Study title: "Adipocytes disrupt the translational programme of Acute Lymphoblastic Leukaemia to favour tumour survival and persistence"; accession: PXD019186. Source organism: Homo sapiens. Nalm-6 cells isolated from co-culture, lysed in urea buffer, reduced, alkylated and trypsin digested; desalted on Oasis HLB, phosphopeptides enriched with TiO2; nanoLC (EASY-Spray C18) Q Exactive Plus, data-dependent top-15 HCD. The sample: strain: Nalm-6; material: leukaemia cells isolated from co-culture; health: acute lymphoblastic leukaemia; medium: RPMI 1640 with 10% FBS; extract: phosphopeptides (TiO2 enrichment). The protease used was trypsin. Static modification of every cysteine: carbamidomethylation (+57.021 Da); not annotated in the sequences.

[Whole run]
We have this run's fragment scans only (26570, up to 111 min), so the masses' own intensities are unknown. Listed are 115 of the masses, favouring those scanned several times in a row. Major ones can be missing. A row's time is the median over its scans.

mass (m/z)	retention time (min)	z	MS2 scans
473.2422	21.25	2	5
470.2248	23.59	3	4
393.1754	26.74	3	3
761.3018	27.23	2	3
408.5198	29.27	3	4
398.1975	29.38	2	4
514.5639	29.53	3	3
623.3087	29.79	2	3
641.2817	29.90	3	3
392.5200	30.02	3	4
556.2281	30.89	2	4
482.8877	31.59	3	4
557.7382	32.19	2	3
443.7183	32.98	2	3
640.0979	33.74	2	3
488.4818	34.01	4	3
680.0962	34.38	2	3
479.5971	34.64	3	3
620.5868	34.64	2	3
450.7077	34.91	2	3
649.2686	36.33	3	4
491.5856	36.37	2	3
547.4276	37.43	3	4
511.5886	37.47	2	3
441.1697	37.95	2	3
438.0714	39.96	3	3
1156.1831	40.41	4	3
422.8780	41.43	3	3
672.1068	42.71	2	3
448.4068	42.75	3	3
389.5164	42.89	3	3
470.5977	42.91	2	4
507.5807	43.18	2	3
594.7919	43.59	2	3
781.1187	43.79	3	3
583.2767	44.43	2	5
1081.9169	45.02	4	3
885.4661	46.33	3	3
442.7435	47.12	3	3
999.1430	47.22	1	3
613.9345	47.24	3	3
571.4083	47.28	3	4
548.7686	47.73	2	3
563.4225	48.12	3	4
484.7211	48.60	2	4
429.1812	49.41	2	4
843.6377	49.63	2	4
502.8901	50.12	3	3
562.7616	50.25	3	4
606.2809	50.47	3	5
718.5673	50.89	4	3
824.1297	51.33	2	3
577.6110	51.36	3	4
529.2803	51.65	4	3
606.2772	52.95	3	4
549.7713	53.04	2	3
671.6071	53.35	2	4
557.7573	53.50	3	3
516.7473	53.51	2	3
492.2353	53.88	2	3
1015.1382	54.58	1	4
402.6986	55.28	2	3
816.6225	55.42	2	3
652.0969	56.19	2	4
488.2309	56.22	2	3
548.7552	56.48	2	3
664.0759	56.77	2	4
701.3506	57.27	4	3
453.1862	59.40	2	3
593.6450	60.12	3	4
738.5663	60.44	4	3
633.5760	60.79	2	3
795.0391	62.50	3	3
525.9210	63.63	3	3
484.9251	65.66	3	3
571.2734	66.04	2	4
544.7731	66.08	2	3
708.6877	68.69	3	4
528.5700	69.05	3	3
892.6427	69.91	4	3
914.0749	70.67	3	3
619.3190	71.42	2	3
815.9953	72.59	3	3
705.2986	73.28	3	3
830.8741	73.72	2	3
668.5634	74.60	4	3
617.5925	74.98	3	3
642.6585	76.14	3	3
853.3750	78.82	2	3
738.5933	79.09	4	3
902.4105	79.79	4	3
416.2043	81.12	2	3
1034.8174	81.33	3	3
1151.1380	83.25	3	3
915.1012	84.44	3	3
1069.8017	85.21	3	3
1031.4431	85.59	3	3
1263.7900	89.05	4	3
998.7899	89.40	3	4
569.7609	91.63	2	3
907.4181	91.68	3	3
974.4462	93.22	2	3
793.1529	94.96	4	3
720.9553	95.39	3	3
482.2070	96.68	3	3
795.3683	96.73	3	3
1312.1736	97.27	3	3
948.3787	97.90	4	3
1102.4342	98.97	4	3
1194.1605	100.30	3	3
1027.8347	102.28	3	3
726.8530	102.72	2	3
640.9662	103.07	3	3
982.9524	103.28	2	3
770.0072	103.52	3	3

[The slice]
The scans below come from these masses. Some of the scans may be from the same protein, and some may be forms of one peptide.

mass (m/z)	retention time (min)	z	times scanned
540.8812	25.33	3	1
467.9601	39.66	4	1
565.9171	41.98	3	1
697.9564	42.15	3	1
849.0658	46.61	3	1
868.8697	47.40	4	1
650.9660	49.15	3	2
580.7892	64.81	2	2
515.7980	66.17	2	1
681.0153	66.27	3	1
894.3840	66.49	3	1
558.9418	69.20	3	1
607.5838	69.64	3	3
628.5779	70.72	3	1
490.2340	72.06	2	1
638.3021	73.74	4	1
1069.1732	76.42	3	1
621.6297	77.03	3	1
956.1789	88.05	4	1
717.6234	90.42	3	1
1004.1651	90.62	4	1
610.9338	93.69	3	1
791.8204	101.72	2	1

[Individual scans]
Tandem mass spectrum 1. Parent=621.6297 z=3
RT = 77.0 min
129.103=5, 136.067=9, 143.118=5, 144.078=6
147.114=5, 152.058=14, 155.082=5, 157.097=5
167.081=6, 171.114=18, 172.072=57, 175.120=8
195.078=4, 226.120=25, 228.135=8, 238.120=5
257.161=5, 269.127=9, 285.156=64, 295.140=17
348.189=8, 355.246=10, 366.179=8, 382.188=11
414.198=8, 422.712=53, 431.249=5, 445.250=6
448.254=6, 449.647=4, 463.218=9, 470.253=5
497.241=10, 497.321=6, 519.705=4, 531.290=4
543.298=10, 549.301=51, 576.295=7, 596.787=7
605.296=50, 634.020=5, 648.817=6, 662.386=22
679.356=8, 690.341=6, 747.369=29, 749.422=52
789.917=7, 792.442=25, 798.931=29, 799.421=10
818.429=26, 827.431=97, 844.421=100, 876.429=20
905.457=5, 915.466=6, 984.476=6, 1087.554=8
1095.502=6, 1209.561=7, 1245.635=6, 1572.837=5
Ion assignments:
y1-H2O 129.103
internal GI-CO 143.118
a2 144.078
y1 147.114
internal PG 155.082
internal GI 171.114
b2 172.072
internal PQ 226.120
internal NL 228.135
a3 257.161
internal PGN 269.127
b3 285.156
y3 348.189
y8-NH3²⁺ 414.198
y8²⁺ 422.712
y4 463.218
internal PGNLD 497.241
y5 576.295
y12-H3PO4²⁺ 605.296
y13-H3PO4²⁺ 648.817
y6 690.341
y7 747.369
y8 844.421
y9 915.466
y10-H3PO4 984.476
Call: NGILASPQS(+79.97)APGNLDNSK
Certainty: likely, 75%
Other candidates: NGILAS(+79.97)PQSAPGNLDNSK - long shot, 15%
Protein: Isoform 3 of Sodium bicarbonate cotransporter 3 (SLC4A7, Q9Y6M7-3) (or a close relative)

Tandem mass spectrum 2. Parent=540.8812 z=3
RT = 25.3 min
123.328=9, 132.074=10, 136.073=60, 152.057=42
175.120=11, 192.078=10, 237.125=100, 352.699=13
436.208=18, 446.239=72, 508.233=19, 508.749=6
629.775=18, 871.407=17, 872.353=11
Ion assignments:
y1 175.120
a2 237.125
y9²⁺ 436.208
y4 446.239
y11²⁺ 508.233
y14-H3PO4²⁺ 629.775
y9 871.407
Call: TYS(+79.97)SSGSSGGSHPSSR
Certainty: toss-up, 45%
Other candidates: TYSS(+79.97)SGSSGGSHPSSR - long shot, 30%; TYSSS(+79.97)GSSGGSHPSSR - long shot, 10%
Protein: Abl interactor 2 (ABI2, Q9NYB9)

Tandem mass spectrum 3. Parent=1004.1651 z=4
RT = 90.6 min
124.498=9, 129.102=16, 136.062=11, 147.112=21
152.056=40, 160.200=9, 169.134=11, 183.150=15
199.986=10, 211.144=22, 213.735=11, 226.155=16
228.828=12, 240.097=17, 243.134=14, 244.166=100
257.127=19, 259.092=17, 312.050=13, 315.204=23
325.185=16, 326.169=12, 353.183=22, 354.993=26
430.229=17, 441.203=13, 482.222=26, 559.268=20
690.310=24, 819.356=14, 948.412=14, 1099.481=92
Ion assignments:
y1-H2O 129.102
y1 147.112
internal PL-CO 183.150
internal PL 211.144
y2-H2O 226.155
b2-NH3 240.097
internal LE 243.134
y2 244.166
b2 257.127
internal EE 259.092
y3 315.204
internal NPL 325.185
internal PLD 326.169
b3-NH3 353.183
y4 430.229
b4-NH3 482.222
y5 559.268
y6 690.310
y7 819.356
y8 948.412
b18-H3PO4²⁺ 1099.481
Call: QQLEEEEENFS(+79.97)RPQIDENPLDDNSEEEMEDAPK
Certainty: likely, 70%
Other candidates: QQLEEEEENFSRPQIDENPLDDNS(+79.97)EEEMEDAPK - long shot, 20%
Protein: DnaJ homolog subfamily C member 21 (DNAJC21, Q5F1R6)

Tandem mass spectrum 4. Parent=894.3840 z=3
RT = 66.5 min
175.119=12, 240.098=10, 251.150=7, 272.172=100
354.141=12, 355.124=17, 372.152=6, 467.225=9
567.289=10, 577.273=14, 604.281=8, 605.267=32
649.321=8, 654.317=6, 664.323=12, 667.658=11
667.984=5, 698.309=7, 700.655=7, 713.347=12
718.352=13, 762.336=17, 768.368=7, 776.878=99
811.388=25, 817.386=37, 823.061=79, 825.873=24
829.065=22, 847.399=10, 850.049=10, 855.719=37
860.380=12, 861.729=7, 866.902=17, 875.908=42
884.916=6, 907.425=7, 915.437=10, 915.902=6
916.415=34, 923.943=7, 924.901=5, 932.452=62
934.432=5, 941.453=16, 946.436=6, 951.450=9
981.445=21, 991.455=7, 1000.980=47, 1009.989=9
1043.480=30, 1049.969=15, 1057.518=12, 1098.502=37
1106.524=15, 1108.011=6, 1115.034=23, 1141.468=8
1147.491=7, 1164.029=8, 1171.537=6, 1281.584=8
Ion assignments:
y1 175.119
b2-NH3 240.098
internal LH 251.150
y2 272.172
b3-H2O 354.141
b3-NH3 355.124
b3 372.152
b4-H2O 467.225
y5-H3PO4 567.289
b5-H2O 604.281
b5-NH3 605.267
y6-H3PO4 654.317
y11-H3PO4²⁺ 664.323
b11-NH3²⁺ 698.309
b6-NH3 718.352
b12-NH3²⁺ 762.336
y13-H3PO4²⁺ 776.878
y7-H3PO4 817.386
y13²⁺ 825.873
b7-NH3 847.399
y14-H3PO4²⁺ 860.380
prec-H3PO4³⁺ 861.729
y15-H3PO4²⁺ 924.901
y8-H3PO4 946.436
y16-H3PO4²⁺ 981.445
y9-H3PO4 1043.480
y17-H3PO4²⁺ 1049.969
y18-H3PO4²⁺ 1106.524
y9 1141.468
y19-H3PO4²⁺ 1164.029
y10-H3PO4 1171.537
Call: QQDLHLES(+79.97)PQRQPEYSPES(+79.97)PR
Certainty: likely, 75%
Other candidates: QQDLHLES(+79.97)PQRQPEYS(+79.97)PESPR - long shot, 20%
Protein: Coiled-coil domain-containing protein 86 (CCDC86, Q9H6F5)

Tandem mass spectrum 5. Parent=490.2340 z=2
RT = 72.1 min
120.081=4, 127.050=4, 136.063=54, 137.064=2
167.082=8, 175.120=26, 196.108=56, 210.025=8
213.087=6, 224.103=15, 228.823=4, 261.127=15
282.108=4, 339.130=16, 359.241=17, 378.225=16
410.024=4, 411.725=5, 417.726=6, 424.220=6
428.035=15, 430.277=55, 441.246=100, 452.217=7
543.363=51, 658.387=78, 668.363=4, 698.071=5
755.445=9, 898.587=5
Ion assignments:
b2-H3PO4 127.050
y1 175.120
internal PD 213.087
b3-H3PO4 224.103
b4-H3PO4 339.130
y3 359.241
y7²⁺ 378.225
y4 430.277
prec-H3PO4²⁺ 441.246
b5-H3PO4 452.217
y5 543.363
y6 658.387
y7 755.445
Call: GS(+79.97)PDLAALR
Certainty: near certain, 99%
Protein: Probable ribonuclease ZC3H12D (ZC3H12D, A2A288)

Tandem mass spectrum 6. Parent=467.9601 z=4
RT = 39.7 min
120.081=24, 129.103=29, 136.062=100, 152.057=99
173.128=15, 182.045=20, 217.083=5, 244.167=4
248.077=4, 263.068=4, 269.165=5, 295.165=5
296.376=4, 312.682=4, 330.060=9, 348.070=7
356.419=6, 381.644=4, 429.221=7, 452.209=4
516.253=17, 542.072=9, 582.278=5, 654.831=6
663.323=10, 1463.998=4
Ion assignments:
y1-H2O 129.103
y2 244.167
b2 263.068
y4²⁺ 269.165
y5²⁺ 312.682
y12-H3PO4²⁺ 654.831
Call: DM(+15.99)SLKDS(+79.97)GSDLSHRPK
Certainty: long shot, 35%
Other candidates: DM(+15.99)SLKDSGS(+79.97)DLSHRPK - long shot, 35%; DM(+15.99)S(+79.97)LKDSGSDLSHRPK - long shot, 10%
Protein: Histone acetyltransferase KAT7 (KAT7, O95251)

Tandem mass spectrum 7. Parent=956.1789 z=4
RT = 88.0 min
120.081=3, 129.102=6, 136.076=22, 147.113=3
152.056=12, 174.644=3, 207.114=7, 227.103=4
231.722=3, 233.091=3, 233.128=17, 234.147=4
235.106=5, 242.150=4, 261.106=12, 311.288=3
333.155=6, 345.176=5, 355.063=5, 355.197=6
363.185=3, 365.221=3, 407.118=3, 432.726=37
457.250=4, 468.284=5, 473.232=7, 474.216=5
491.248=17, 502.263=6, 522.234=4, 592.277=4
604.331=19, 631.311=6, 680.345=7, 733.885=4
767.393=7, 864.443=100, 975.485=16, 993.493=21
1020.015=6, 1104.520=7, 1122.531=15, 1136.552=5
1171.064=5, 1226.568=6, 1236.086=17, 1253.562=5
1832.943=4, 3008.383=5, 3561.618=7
Ion assignments:
imm(F) 120.081
y1-H2O 129.102
imm(Y) 136.076
y1 147.113
a2 207.114
internal PE 227.103
y2 234.147
b2 235.106
internal LQ 242.150
internal QGF 333.155
y3-H2O 345.176
internal PEK 355.197
y3 363.185
y7²⁺ 432.726
internal LPEK 468.284
y4-H2O 473.232
y4-NH3 474.216
y4 491.248
internal PYLQ 502.263
y5 604.331
internal PYLQE 631.311
b6 680.345
y6 767.393
y7 864.443
y8-H2O 975.485
y8 993.493
b18-NH3²⁺ 1020.015
y9-H2O 1104.520
y9 1122.531
b20²⁺ 1136.552
b21-H3PO4²⁺ 1171.064
y10 1253.562
Call: YAQGFLPEKLPQQDHTTTTDS(+79.97)EMEEPYLQESK as its M+1 isotope
Certainty: toss-up, 50%
Other candidates: YAQGFLPEKLPQQDHTTT(+79.97)TDSEMEEPYLQESK as its M+1 isotope - long shot, 10%; YAQGFLPEKLPQQDHTT(+79.97)TTDSEMEEPYLQESK as its M+1 isotope - long shot, 10%; YAQGFLPEKLPQQDHT(+79.97)TTTDSEMEEPYLQESK as its M+1 isotope - long shot, 10%
Protein: Polyhomeotic-like protein 2 (PHC2, Q8IXK0), if the peptide is right

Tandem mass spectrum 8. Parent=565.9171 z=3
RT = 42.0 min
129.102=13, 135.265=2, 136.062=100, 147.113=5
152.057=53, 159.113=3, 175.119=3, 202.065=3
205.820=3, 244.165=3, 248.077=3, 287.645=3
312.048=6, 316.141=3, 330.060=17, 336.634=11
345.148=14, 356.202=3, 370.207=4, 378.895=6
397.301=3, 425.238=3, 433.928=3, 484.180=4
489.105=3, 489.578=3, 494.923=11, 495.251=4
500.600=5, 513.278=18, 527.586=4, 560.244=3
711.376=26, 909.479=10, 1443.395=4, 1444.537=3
Ion assignments: no ion series assigned
Call: no reliable match

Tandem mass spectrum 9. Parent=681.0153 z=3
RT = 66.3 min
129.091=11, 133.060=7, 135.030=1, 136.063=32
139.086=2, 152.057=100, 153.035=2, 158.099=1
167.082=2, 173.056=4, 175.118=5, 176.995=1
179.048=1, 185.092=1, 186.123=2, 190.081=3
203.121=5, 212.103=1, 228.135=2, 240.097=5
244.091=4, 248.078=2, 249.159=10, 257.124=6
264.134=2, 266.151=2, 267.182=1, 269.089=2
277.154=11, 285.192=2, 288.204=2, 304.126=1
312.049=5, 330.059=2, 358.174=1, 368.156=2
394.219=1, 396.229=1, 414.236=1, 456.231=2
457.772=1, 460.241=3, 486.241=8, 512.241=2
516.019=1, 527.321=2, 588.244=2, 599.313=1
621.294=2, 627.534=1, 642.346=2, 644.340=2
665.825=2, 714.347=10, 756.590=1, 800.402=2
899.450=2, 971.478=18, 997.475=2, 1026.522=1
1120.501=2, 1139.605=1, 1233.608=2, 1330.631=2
Ion assignments:
y1 133.060
y2-NH3 173.056
b2 186.123
y2 190.081
b3-H2O 267.182
b3 285.192
y3 304.126
b4-H2O 396.229
b4 414.236
b5 527.321
b6 642.346
b9 1026.522
b10 1139.605
Call: GKVEIDQQQLTQQQLNGN
Certainty: very likely, 90%
Protein: PHD finger protein 6 (PHF6, Q8IWS0)

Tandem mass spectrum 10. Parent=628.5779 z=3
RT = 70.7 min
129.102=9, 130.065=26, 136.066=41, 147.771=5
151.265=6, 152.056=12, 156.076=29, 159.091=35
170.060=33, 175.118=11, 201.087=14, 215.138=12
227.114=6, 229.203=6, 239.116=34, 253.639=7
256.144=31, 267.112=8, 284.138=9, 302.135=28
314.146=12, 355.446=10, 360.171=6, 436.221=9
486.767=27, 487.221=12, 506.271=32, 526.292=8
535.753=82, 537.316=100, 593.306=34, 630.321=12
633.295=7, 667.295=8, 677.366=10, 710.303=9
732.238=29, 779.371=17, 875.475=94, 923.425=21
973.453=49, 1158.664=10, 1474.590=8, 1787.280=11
Ion assignments:
y1 175.118
b2 239.116
y4²⁺ 253.639
y4 506.271
y5 593.306
y7 779.371
y9 923.425
Call: THS(+79.97)TSSS(+79.97)LGSGESPFSR
Certainty: long shot, 15%
Other candidates: THSTSS(+79.97)S(+79.97)LGSGESPFSR - long shot, 10%; THS(+79.97)TSS(+79.97)SLGSGESPFSR - long shot, 10%; THSTS(+79.97)SS(+79.97)LGSGESPFSR - long shot, 10%
Protein: Protein NDRG3 (NDRG3, Q9UGV2), if the peptide is right

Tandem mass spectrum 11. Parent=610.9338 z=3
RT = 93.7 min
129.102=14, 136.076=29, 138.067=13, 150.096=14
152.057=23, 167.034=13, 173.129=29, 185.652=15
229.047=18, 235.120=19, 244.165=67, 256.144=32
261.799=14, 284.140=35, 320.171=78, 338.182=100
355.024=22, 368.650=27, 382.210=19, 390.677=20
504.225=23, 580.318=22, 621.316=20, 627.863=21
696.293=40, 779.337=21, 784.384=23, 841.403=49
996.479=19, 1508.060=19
Ion assignments:
y1-H2O 129.102
imm(Y) 136.076
a2 173.129
internal HP 235.120
y2 244.165
internal PW-CO 256.144
internal PW 284.140
b3-H2O 320.171
b3 338.182
internal PWYG 504.225
b5 621.316
y6 696.293
y7-H3PO4 779.337
b6 784.384
b7 841.403
Call: SLHPWYGIT(+79.97)PTSS(+79.97)PK
Certainty: likely, 75%
Other candidates: SLHPWYGIT(+79.97)PTS(+79.97)SPK - long shot, 15%; SLHPWYGIT(+79.97)PT(+79.97)SSPK - long shot, 5%
Protein: MICAL-like protein 1 (MICALL1, Q8N3F8)

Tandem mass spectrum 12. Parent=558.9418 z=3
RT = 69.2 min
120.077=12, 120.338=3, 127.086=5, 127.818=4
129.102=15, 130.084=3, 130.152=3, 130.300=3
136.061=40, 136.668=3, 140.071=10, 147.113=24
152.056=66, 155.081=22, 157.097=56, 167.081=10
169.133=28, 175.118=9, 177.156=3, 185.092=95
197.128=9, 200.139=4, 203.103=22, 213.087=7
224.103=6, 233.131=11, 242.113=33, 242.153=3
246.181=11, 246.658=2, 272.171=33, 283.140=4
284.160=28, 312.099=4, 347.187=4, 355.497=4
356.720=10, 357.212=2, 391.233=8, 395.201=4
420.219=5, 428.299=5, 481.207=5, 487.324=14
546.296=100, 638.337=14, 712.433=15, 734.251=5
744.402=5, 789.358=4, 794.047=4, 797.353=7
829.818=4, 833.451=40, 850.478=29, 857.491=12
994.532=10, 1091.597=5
Ion assignments:
y1-H2O 129.102
y1-NH3 130.084
y1 147.113
a2 157.097
b2-H2O 167.081
b2 185.092
internal SPG-H2O 224.103
internal SPG 242.113
y2 246.181
b3 284.160
y6²⁺ 356.720
y3-NH3 357.212
y7-H3PO4²⁺ 391.233
y4 487.324
y6 712.433
Call: SPVPSPGSSS(+79.97)PQLQVK
Certainty: likely, 65%
Other candidates: SPVPS(+79.97)PGSSSPQLQVK - long shot, 15%; SPVPSPGSS(+79.97)SPQLQVK - long shot, 5%
Protein: MICAL-like protein 1 (MICALL1, Q8N3F8)

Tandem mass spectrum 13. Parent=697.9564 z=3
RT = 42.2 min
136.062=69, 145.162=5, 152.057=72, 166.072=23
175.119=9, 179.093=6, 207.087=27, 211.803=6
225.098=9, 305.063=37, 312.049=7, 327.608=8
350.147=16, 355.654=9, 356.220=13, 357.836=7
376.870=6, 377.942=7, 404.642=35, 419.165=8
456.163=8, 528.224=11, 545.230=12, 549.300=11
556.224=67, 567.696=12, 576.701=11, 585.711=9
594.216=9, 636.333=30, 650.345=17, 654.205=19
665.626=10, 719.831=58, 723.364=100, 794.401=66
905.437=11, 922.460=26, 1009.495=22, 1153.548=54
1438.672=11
Ion assignments:
y1 175.119
b2-H3PO4 207.087
b2 305.063
b5²⁺ 327.608
internal PDH 350.147
b7-H3PO4²⁺ 355.654
b7²⁺ 404.642
b4-H3PO4 419.165
y5 549.300
b5-H3PO4 556.224
b11-H2O²⁺ 576.701
b11²⁺ 585.711
y6 636.333
b5 654.205
y15²⁺ 719.831
y7 723.364
y8 794.401
y9-NH3 905.437
y9 922.460
y10 1009.495
y12 1153.548
y15 1438.672
Call: HS(+79.97)PDHPGMGSSQASSSSSLR
Certainty: near certain, 99%
Protein: Mediator of RNA polymerase II transcription subunit 19 (MED19, A0JLT2)

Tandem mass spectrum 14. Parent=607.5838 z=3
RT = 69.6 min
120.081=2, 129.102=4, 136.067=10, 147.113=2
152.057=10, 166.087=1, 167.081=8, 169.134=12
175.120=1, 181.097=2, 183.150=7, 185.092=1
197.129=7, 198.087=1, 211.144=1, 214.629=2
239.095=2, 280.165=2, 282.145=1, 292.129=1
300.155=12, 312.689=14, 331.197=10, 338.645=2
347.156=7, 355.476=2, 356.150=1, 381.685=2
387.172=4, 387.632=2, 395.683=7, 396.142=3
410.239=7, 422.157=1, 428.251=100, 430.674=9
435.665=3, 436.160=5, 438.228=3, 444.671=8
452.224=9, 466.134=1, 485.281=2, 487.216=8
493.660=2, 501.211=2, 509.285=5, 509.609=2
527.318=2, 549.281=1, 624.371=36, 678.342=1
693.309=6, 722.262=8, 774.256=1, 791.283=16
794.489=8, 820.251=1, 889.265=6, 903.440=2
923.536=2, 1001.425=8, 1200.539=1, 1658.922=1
Ion assignments:
y1-H2O 129.102
y1 147.113
internal PS-H2O 167.081
internal PV-CO 169.134
internal PL-CO 183.150
internal PS 185.092
internal PV 197.129
b2-H3PO4 198.087
internal PL 211.144
y4²⁺ 214.629
internal PPS 282.145
y6²⁺ 312.689
y3 331.197
y4-H2O 410.239
y4 428.251
internal SNS(+79.97)P 466.134
b8-H3PO4²⁺ 493.660
y10-H3PO4²⁺ 509.285
y5 527.318
y6 624.371
b6-H3PO4 722.262
b7-H3PO4 889.265
Call: S(+79.97)QS(+79.97)RSNS(+79.97)PLPVPPSK
Certainty: toss-up, 50%
Other candidates: S(+79.97)QSRS(+79.97)NS(+79.97)PLPVPPSK - toss-up, 40%; SQS(+79.97)RS(+79.97)NS(+79.97)PLPVPPSK - long shot, 10%
Protein: Serine/arginine-rich splicing factor 6 (SRSF6, Q13247)

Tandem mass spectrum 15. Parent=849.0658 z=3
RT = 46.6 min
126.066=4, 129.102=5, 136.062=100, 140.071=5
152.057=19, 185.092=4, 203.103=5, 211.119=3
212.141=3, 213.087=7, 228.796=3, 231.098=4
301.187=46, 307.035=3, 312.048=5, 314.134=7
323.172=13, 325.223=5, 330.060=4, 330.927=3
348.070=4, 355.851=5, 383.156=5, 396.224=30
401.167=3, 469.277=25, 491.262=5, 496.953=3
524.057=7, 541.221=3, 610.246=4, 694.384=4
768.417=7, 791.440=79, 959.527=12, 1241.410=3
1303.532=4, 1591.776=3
Ion assignments:
y1-H2O 129.102
a2 203.103
b2-H2O 213.087
b2 231.098
y3 301.187
b3-H2O 314.134
internal PPQ 323.172
internal PVK 325.223
y8²⁺ 396.224
b4-H2O 401.167
y5 469.277
internal PAPPQ 491.262
y7 694.384
y8 791.440
y10 959.527
Call: ETTSGTSTEPVKNSS(+79.97)PAPPQPAPGK
Certainty: toss-up, 60%
Other candidates: ETTSGTSTEPVKNS(+79.97)SPAPPQPAPGK - long shot, 15%
Protein: Cyclin-dependent kinase 12 (CDK12, Q9NYV4), if the peptide is right

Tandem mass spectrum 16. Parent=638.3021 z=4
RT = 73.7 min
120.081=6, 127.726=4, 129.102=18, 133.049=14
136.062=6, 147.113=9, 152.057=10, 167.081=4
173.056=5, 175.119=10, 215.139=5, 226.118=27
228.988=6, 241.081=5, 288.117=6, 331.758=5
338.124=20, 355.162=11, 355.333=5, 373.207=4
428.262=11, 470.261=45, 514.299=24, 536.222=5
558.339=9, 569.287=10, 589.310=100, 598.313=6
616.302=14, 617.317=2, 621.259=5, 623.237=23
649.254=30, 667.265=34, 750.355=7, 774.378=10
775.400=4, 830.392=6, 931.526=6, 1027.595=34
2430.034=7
Ion assignments:
y1-H2O 129.102
y1 147.113
b2 338.124
internal PQE 355.162
y3 373.207
y4 470.261
y9²⁺ 514.299
b4 536.222
internal PPHIL 558.339
b5-H3PO4 569.287
b5-H2O 649.254
b5 667.265
y9 1027.595
Call: RT(+79.97)PTMPQEEAAACPPHILPPEK
Certainty: very likely, 90%
Protein: Cyclin-dependent kinase 12 (CDK12, Q9NYV4)

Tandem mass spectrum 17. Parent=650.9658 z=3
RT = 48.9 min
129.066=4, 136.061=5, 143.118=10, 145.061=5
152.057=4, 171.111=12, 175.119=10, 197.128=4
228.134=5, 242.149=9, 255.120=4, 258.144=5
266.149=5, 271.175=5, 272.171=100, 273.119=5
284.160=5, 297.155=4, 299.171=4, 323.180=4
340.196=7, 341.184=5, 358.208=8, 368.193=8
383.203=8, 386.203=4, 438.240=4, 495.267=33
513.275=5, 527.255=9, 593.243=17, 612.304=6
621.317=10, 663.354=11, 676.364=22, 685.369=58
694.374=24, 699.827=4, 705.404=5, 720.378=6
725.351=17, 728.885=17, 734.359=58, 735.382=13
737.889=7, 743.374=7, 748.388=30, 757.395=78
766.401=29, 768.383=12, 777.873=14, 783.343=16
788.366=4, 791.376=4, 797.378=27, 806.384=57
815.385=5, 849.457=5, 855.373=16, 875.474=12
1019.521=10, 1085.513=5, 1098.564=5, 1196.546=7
Ion assignments:
b2 129.066
internal GL-CO 143.118
internal GS 145.061
internal GL 171.111
y1 175.119
internal GLG 228.134
b3 242.149
internal LGS 258.144
a4 271.175
y2 272.171
b4 299.171
a5 358.208
b5-H2O 368.193
internal PER 383.203
b5 386.203
y5-H3PO4 495.267
y5 593.243
b7 612.304
y11-H3PO4²⁺ 621.317
internal PERPPK 705.404
y13-H3PO4²⁺ 734.359
y14-H3PO4²⁺ 777.873
y13²⁺ 783.343
b16-H3PO4²⁺ 791.376
y15-H3PO4²⁺ 806.384
y15²⁺ 855.373
y10-H3PO4 1085.513
Call: AGLGSPERPPKTS(+79.97)PGS(+79.97)PR
Certainty: very likely, 85%
Other candidates: AGLGSPERPPKT(+79.97)SPGS(+79.97)PR - long shot, 15%
Protein: Coiled-coil domain-containing protein 86 (CCDC86, Q9H6F5)

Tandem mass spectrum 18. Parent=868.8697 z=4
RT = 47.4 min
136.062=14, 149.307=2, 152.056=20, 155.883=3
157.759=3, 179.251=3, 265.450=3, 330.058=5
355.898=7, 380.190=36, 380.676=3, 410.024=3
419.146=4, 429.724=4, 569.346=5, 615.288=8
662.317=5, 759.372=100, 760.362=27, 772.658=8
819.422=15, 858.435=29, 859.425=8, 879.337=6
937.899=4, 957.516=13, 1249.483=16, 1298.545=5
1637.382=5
Ion assignments:
y7²⁺ 380.190
y8²⁺ 429.724
b6-H3PO4 615.288
y6 662.317
y7 759.372
y8 858.435
b8-H3PO4 879.337
y9 957.516
Call: SSSQRS(+79.97)PS(+79.97)PGPNHTSNSSNASNATVVPQNSSAR as its M+2 isotope
Certainty: long shot, 15%
Other candidates: S(+79.97)SSQRSPS(+79.97)PGPNHTSNSSNASNATVVPQNSSAR as its M+2 isotope - long shot, 10%
Protein: WW domain-containing adapter protein with coiled-coil (WAC, Q9BTA9), if the peptide is right

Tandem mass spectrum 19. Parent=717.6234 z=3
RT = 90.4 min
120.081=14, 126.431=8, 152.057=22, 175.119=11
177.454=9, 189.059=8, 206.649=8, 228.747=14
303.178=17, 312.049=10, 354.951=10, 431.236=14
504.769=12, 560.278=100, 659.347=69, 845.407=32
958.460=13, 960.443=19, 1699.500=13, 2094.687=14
Ion assignments:
imm(F) 120.081
y1 175.119
y2 303.178
y3 431.236
y4 560.278
y5 659.347
y7 845.407
y8 960.443
Call: ASMS(+79.97)EFLESEDGEVEQQR
Certainty: long shot, 35%
Other candidates: AS(+79.97)MSEFLESEDGEVEQQR - long shot, 30%; ASMSEFLES(+79.97)EDGEVEQQR - long shot, 25%
Protein: Polycomb protein SUZ12 (SUZ12, Q15022)

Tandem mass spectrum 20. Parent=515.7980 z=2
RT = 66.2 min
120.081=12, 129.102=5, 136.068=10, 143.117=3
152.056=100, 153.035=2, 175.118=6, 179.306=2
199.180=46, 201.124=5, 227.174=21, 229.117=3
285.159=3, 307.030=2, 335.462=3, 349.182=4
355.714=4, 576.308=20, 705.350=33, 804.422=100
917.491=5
Ion assignments:
y1 175.118
a2 199.180
internal LS 201.124
b2 227.174
internal VE 229.117
y3 349.182
y5 576.308
y6 705.350
y7 804.422
Call: LIVENLSSR
Certainty: near certain, 99%
Protein: Serine/arginine-rich splicing factor 6 (SRSF6, Q13247) (or a close relative)

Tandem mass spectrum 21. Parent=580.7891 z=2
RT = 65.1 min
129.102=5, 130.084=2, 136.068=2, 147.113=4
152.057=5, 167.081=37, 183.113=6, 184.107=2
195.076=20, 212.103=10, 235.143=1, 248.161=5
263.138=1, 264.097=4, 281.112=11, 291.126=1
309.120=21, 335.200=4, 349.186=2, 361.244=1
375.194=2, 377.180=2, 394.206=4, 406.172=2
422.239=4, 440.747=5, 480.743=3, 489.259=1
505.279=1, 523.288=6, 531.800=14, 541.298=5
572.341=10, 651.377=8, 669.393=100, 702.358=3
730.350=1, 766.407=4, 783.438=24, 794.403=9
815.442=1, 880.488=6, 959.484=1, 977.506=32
Ion assignments:
y1-H2O 129.102
y1-NH3 130.084
y1 147.113
b2-H3PO4 183.113
internal PN-CO 184.107
internal PN 212.103
y2 248.161
y6²⁺ 335.200
y3 361.244
b4-H3PO4 394.206
internal PPNL 422.239
y8²⁺ 440.747
internal PPNLT 523.288
prec-H3PO4²⁺ 531.800
y5 572.341
y6-H2O 651.377
y6 669.393
b7-H3PO4 702.358
y7-NH3 766.407
y7 783.438
b8-H3PO4 815.442
y8 880.488
Call: LS(+79.97)PNPPNLTK
Certainty: near certain, 99%
Protein: SWI/SNF-related matrix-associated actin-dependent regulator of chromatin subfamily A member 4 (SMARCA4, P51532)

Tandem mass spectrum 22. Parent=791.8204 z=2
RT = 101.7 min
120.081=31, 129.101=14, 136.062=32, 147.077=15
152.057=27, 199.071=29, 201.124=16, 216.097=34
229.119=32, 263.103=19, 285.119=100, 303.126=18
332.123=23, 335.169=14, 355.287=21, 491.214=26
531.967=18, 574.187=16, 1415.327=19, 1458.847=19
Ion assignments:
imm(F) 120.081
y1 147.077
a2 201.124
y2-H3PO4 216.097
b2 229.119
y3-H3PO4 303.126
b4 491.214
Call: IDFDSVSSIM(+15.99)ASS(+79.97)Q
Certainty: toss-up, 45%
Other candidates: IDFDSVSSIM(+15.99)AS(+79.97)SQ - long shot, 15%; IDFDSVSS(+79.97)IM(+15.99)ASSQ - long shot, 10%; IDFDSVS(+79.97)SIM(+15.99)ASSQ - long shot, 10%
Protein: Eukaryotic translation initiation factor 3 subunit K (EIF3K, Q9UBQ5), if the peptide is right

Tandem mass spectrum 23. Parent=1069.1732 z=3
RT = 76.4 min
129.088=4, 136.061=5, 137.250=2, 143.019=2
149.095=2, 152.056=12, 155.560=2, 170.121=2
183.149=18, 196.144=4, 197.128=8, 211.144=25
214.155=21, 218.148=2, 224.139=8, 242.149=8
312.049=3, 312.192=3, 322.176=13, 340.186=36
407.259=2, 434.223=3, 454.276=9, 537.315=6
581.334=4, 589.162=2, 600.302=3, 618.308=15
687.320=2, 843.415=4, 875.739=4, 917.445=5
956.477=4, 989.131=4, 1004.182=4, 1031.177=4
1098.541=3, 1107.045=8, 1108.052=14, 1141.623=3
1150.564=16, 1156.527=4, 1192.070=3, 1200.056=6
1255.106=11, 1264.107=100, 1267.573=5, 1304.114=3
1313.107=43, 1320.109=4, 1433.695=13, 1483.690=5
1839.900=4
Ion assignments:
internal LP-CO 183.149
internal LP 211.144
a2 214.155
y2 218.148
b2-H2O 224.139
b2 242.149
b3-NH3 322.176
internal PLE 340.186
y4 434.223
b5 581.334
y6-H2O 600.302
y6 618.308
y7-H3PO4 687.320
y22²⁺ 1156.527
y23²⁺ 1200.056
y25-H3PO4²⁺ 1264.107
y12-H3PO4 1267.573
y25-H2O²⁺ 1304.114
y25²⁺ 1313.107
y28-H3PO4²⁺ 1433.695
Call: QLPLEPESPSGQVGPRPAPPQEES(+79.97)PSSEAK
Certainty: very likely, 90%
Protein: MAP7 domain-containing protein 1 (MAP7D1, Q3KQU3)

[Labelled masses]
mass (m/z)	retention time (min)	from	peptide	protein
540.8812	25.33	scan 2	TYS(+79.97)SSGSSGGSHPSSR (site uncertain)	ABI2
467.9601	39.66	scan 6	DM(+15.99)SLKDS(+79.97)GSDLSHRPK (site uncertain)	KAT7
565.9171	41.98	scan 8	no label	-
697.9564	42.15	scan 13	HS(+79.97)PDHPGMGSSQASSSSSLR	MED19
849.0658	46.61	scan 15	ETTSGTSTEPVKNSS(+79.97)PAPPQPAPGK (uncertain)	CDK12, if the peptide is right
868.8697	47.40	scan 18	SSSQRS(+79.97)PS(+79.97)PGPNHTSNSSNASNATVVPQNSSAR as its M+2 isotope (only a guess)	WAC, if the peptide is right
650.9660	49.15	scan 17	AGLGSPERPPKTS(+79.97)PGS(+79.97)PR (site uncertain)	CCDC86
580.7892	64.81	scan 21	LS(+79.97)PNPPNLTK	SMARCA4
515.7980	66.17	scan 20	LIVENLSSR	SRSF6 (or a close relative)
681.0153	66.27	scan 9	GKVEIDQQQLTQQQLNGN	PHF6
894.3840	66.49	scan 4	QQDLHLES(+79.97)PQRQPEYSPES(+79.97)PR (site uncertain)	CCDC86
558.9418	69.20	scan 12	SPVPSPGSSS(+79.97)PQLQVK (site uncertain)	MICALL1
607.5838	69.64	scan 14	S(+79.97)QS(+79.97)RSNS(+79.97)PLPVPPSK (site uncertain)	SRSF6
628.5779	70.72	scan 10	THS(+79.97)TSSS(+79.97)LGSGESPFSR (only a guess)	NDRG3, if the peptide is right
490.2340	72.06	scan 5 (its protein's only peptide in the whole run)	GS(+79.97)PDLAALR	ZC3H12D (rests on one peptide)
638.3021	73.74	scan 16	RT(+79.97)PTMPQEEAAACPPHILPPEK	CDK12
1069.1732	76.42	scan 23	QLPLEPESPSGQVGPRPAPPQEES(+79.97)PSSEAK	MAP7D1
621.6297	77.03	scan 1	NGILASPQS(+79.97)APGNLDNSK (site uncertain)	SLC4A7 (or a close relative)
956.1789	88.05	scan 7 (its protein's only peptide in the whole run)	YAQGFLPEKLPQQDHTTTTDS(+79.97)EMEEPYLQESK as its M+1 isotope (uncertain)	PHC2, if the peptide is right (rests on one peptide)
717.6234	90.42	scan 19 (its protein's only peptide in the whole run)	ASMS(+79.97)EFLESEDGEVEQQR (site uncertain)	SUZ12 (rests on one peptide)
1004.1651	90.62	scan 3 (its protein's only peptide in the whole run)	QQLEEEEENFS(+79.97)RPQIDENPLDDNSEEEMEDAPK (site uncertain)	DNAJC21 (rests on one peptide)
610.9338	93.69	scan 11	SLHPWYGIT(+79.97)PTSS(+79.97)PK (site uncertain)	MICALL1
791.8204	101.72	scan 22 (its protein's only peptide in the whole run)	IDFDSVSSIM(+15.99)ASS(+79.97)Q (only a guess)	EIF3K, if the peptide is right (rests on one peptide)

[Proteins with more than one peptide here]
- Scans 4 and 17: 2 peptides of Coiled-coil domain-containing protein 86 (CCDC86, Q9H6F5). These scans cover residues 54-71 and 95-115 of its 360 residues.
- Scans 11 and 12: 2 peptides of MICAL-like protein 1 (MICALL1, Q8N3F8). These scans cover residues 459-473 and 612-627 of its 863 residues.
- Scans 14 and 20: 2 peptides of Serine/arginine-rich splicing factor 6 (SRSF6, Q13247). These scans cover residues 112-120 and 297-311 of its 344 residues. 1 of the peptides could also come from a close relative.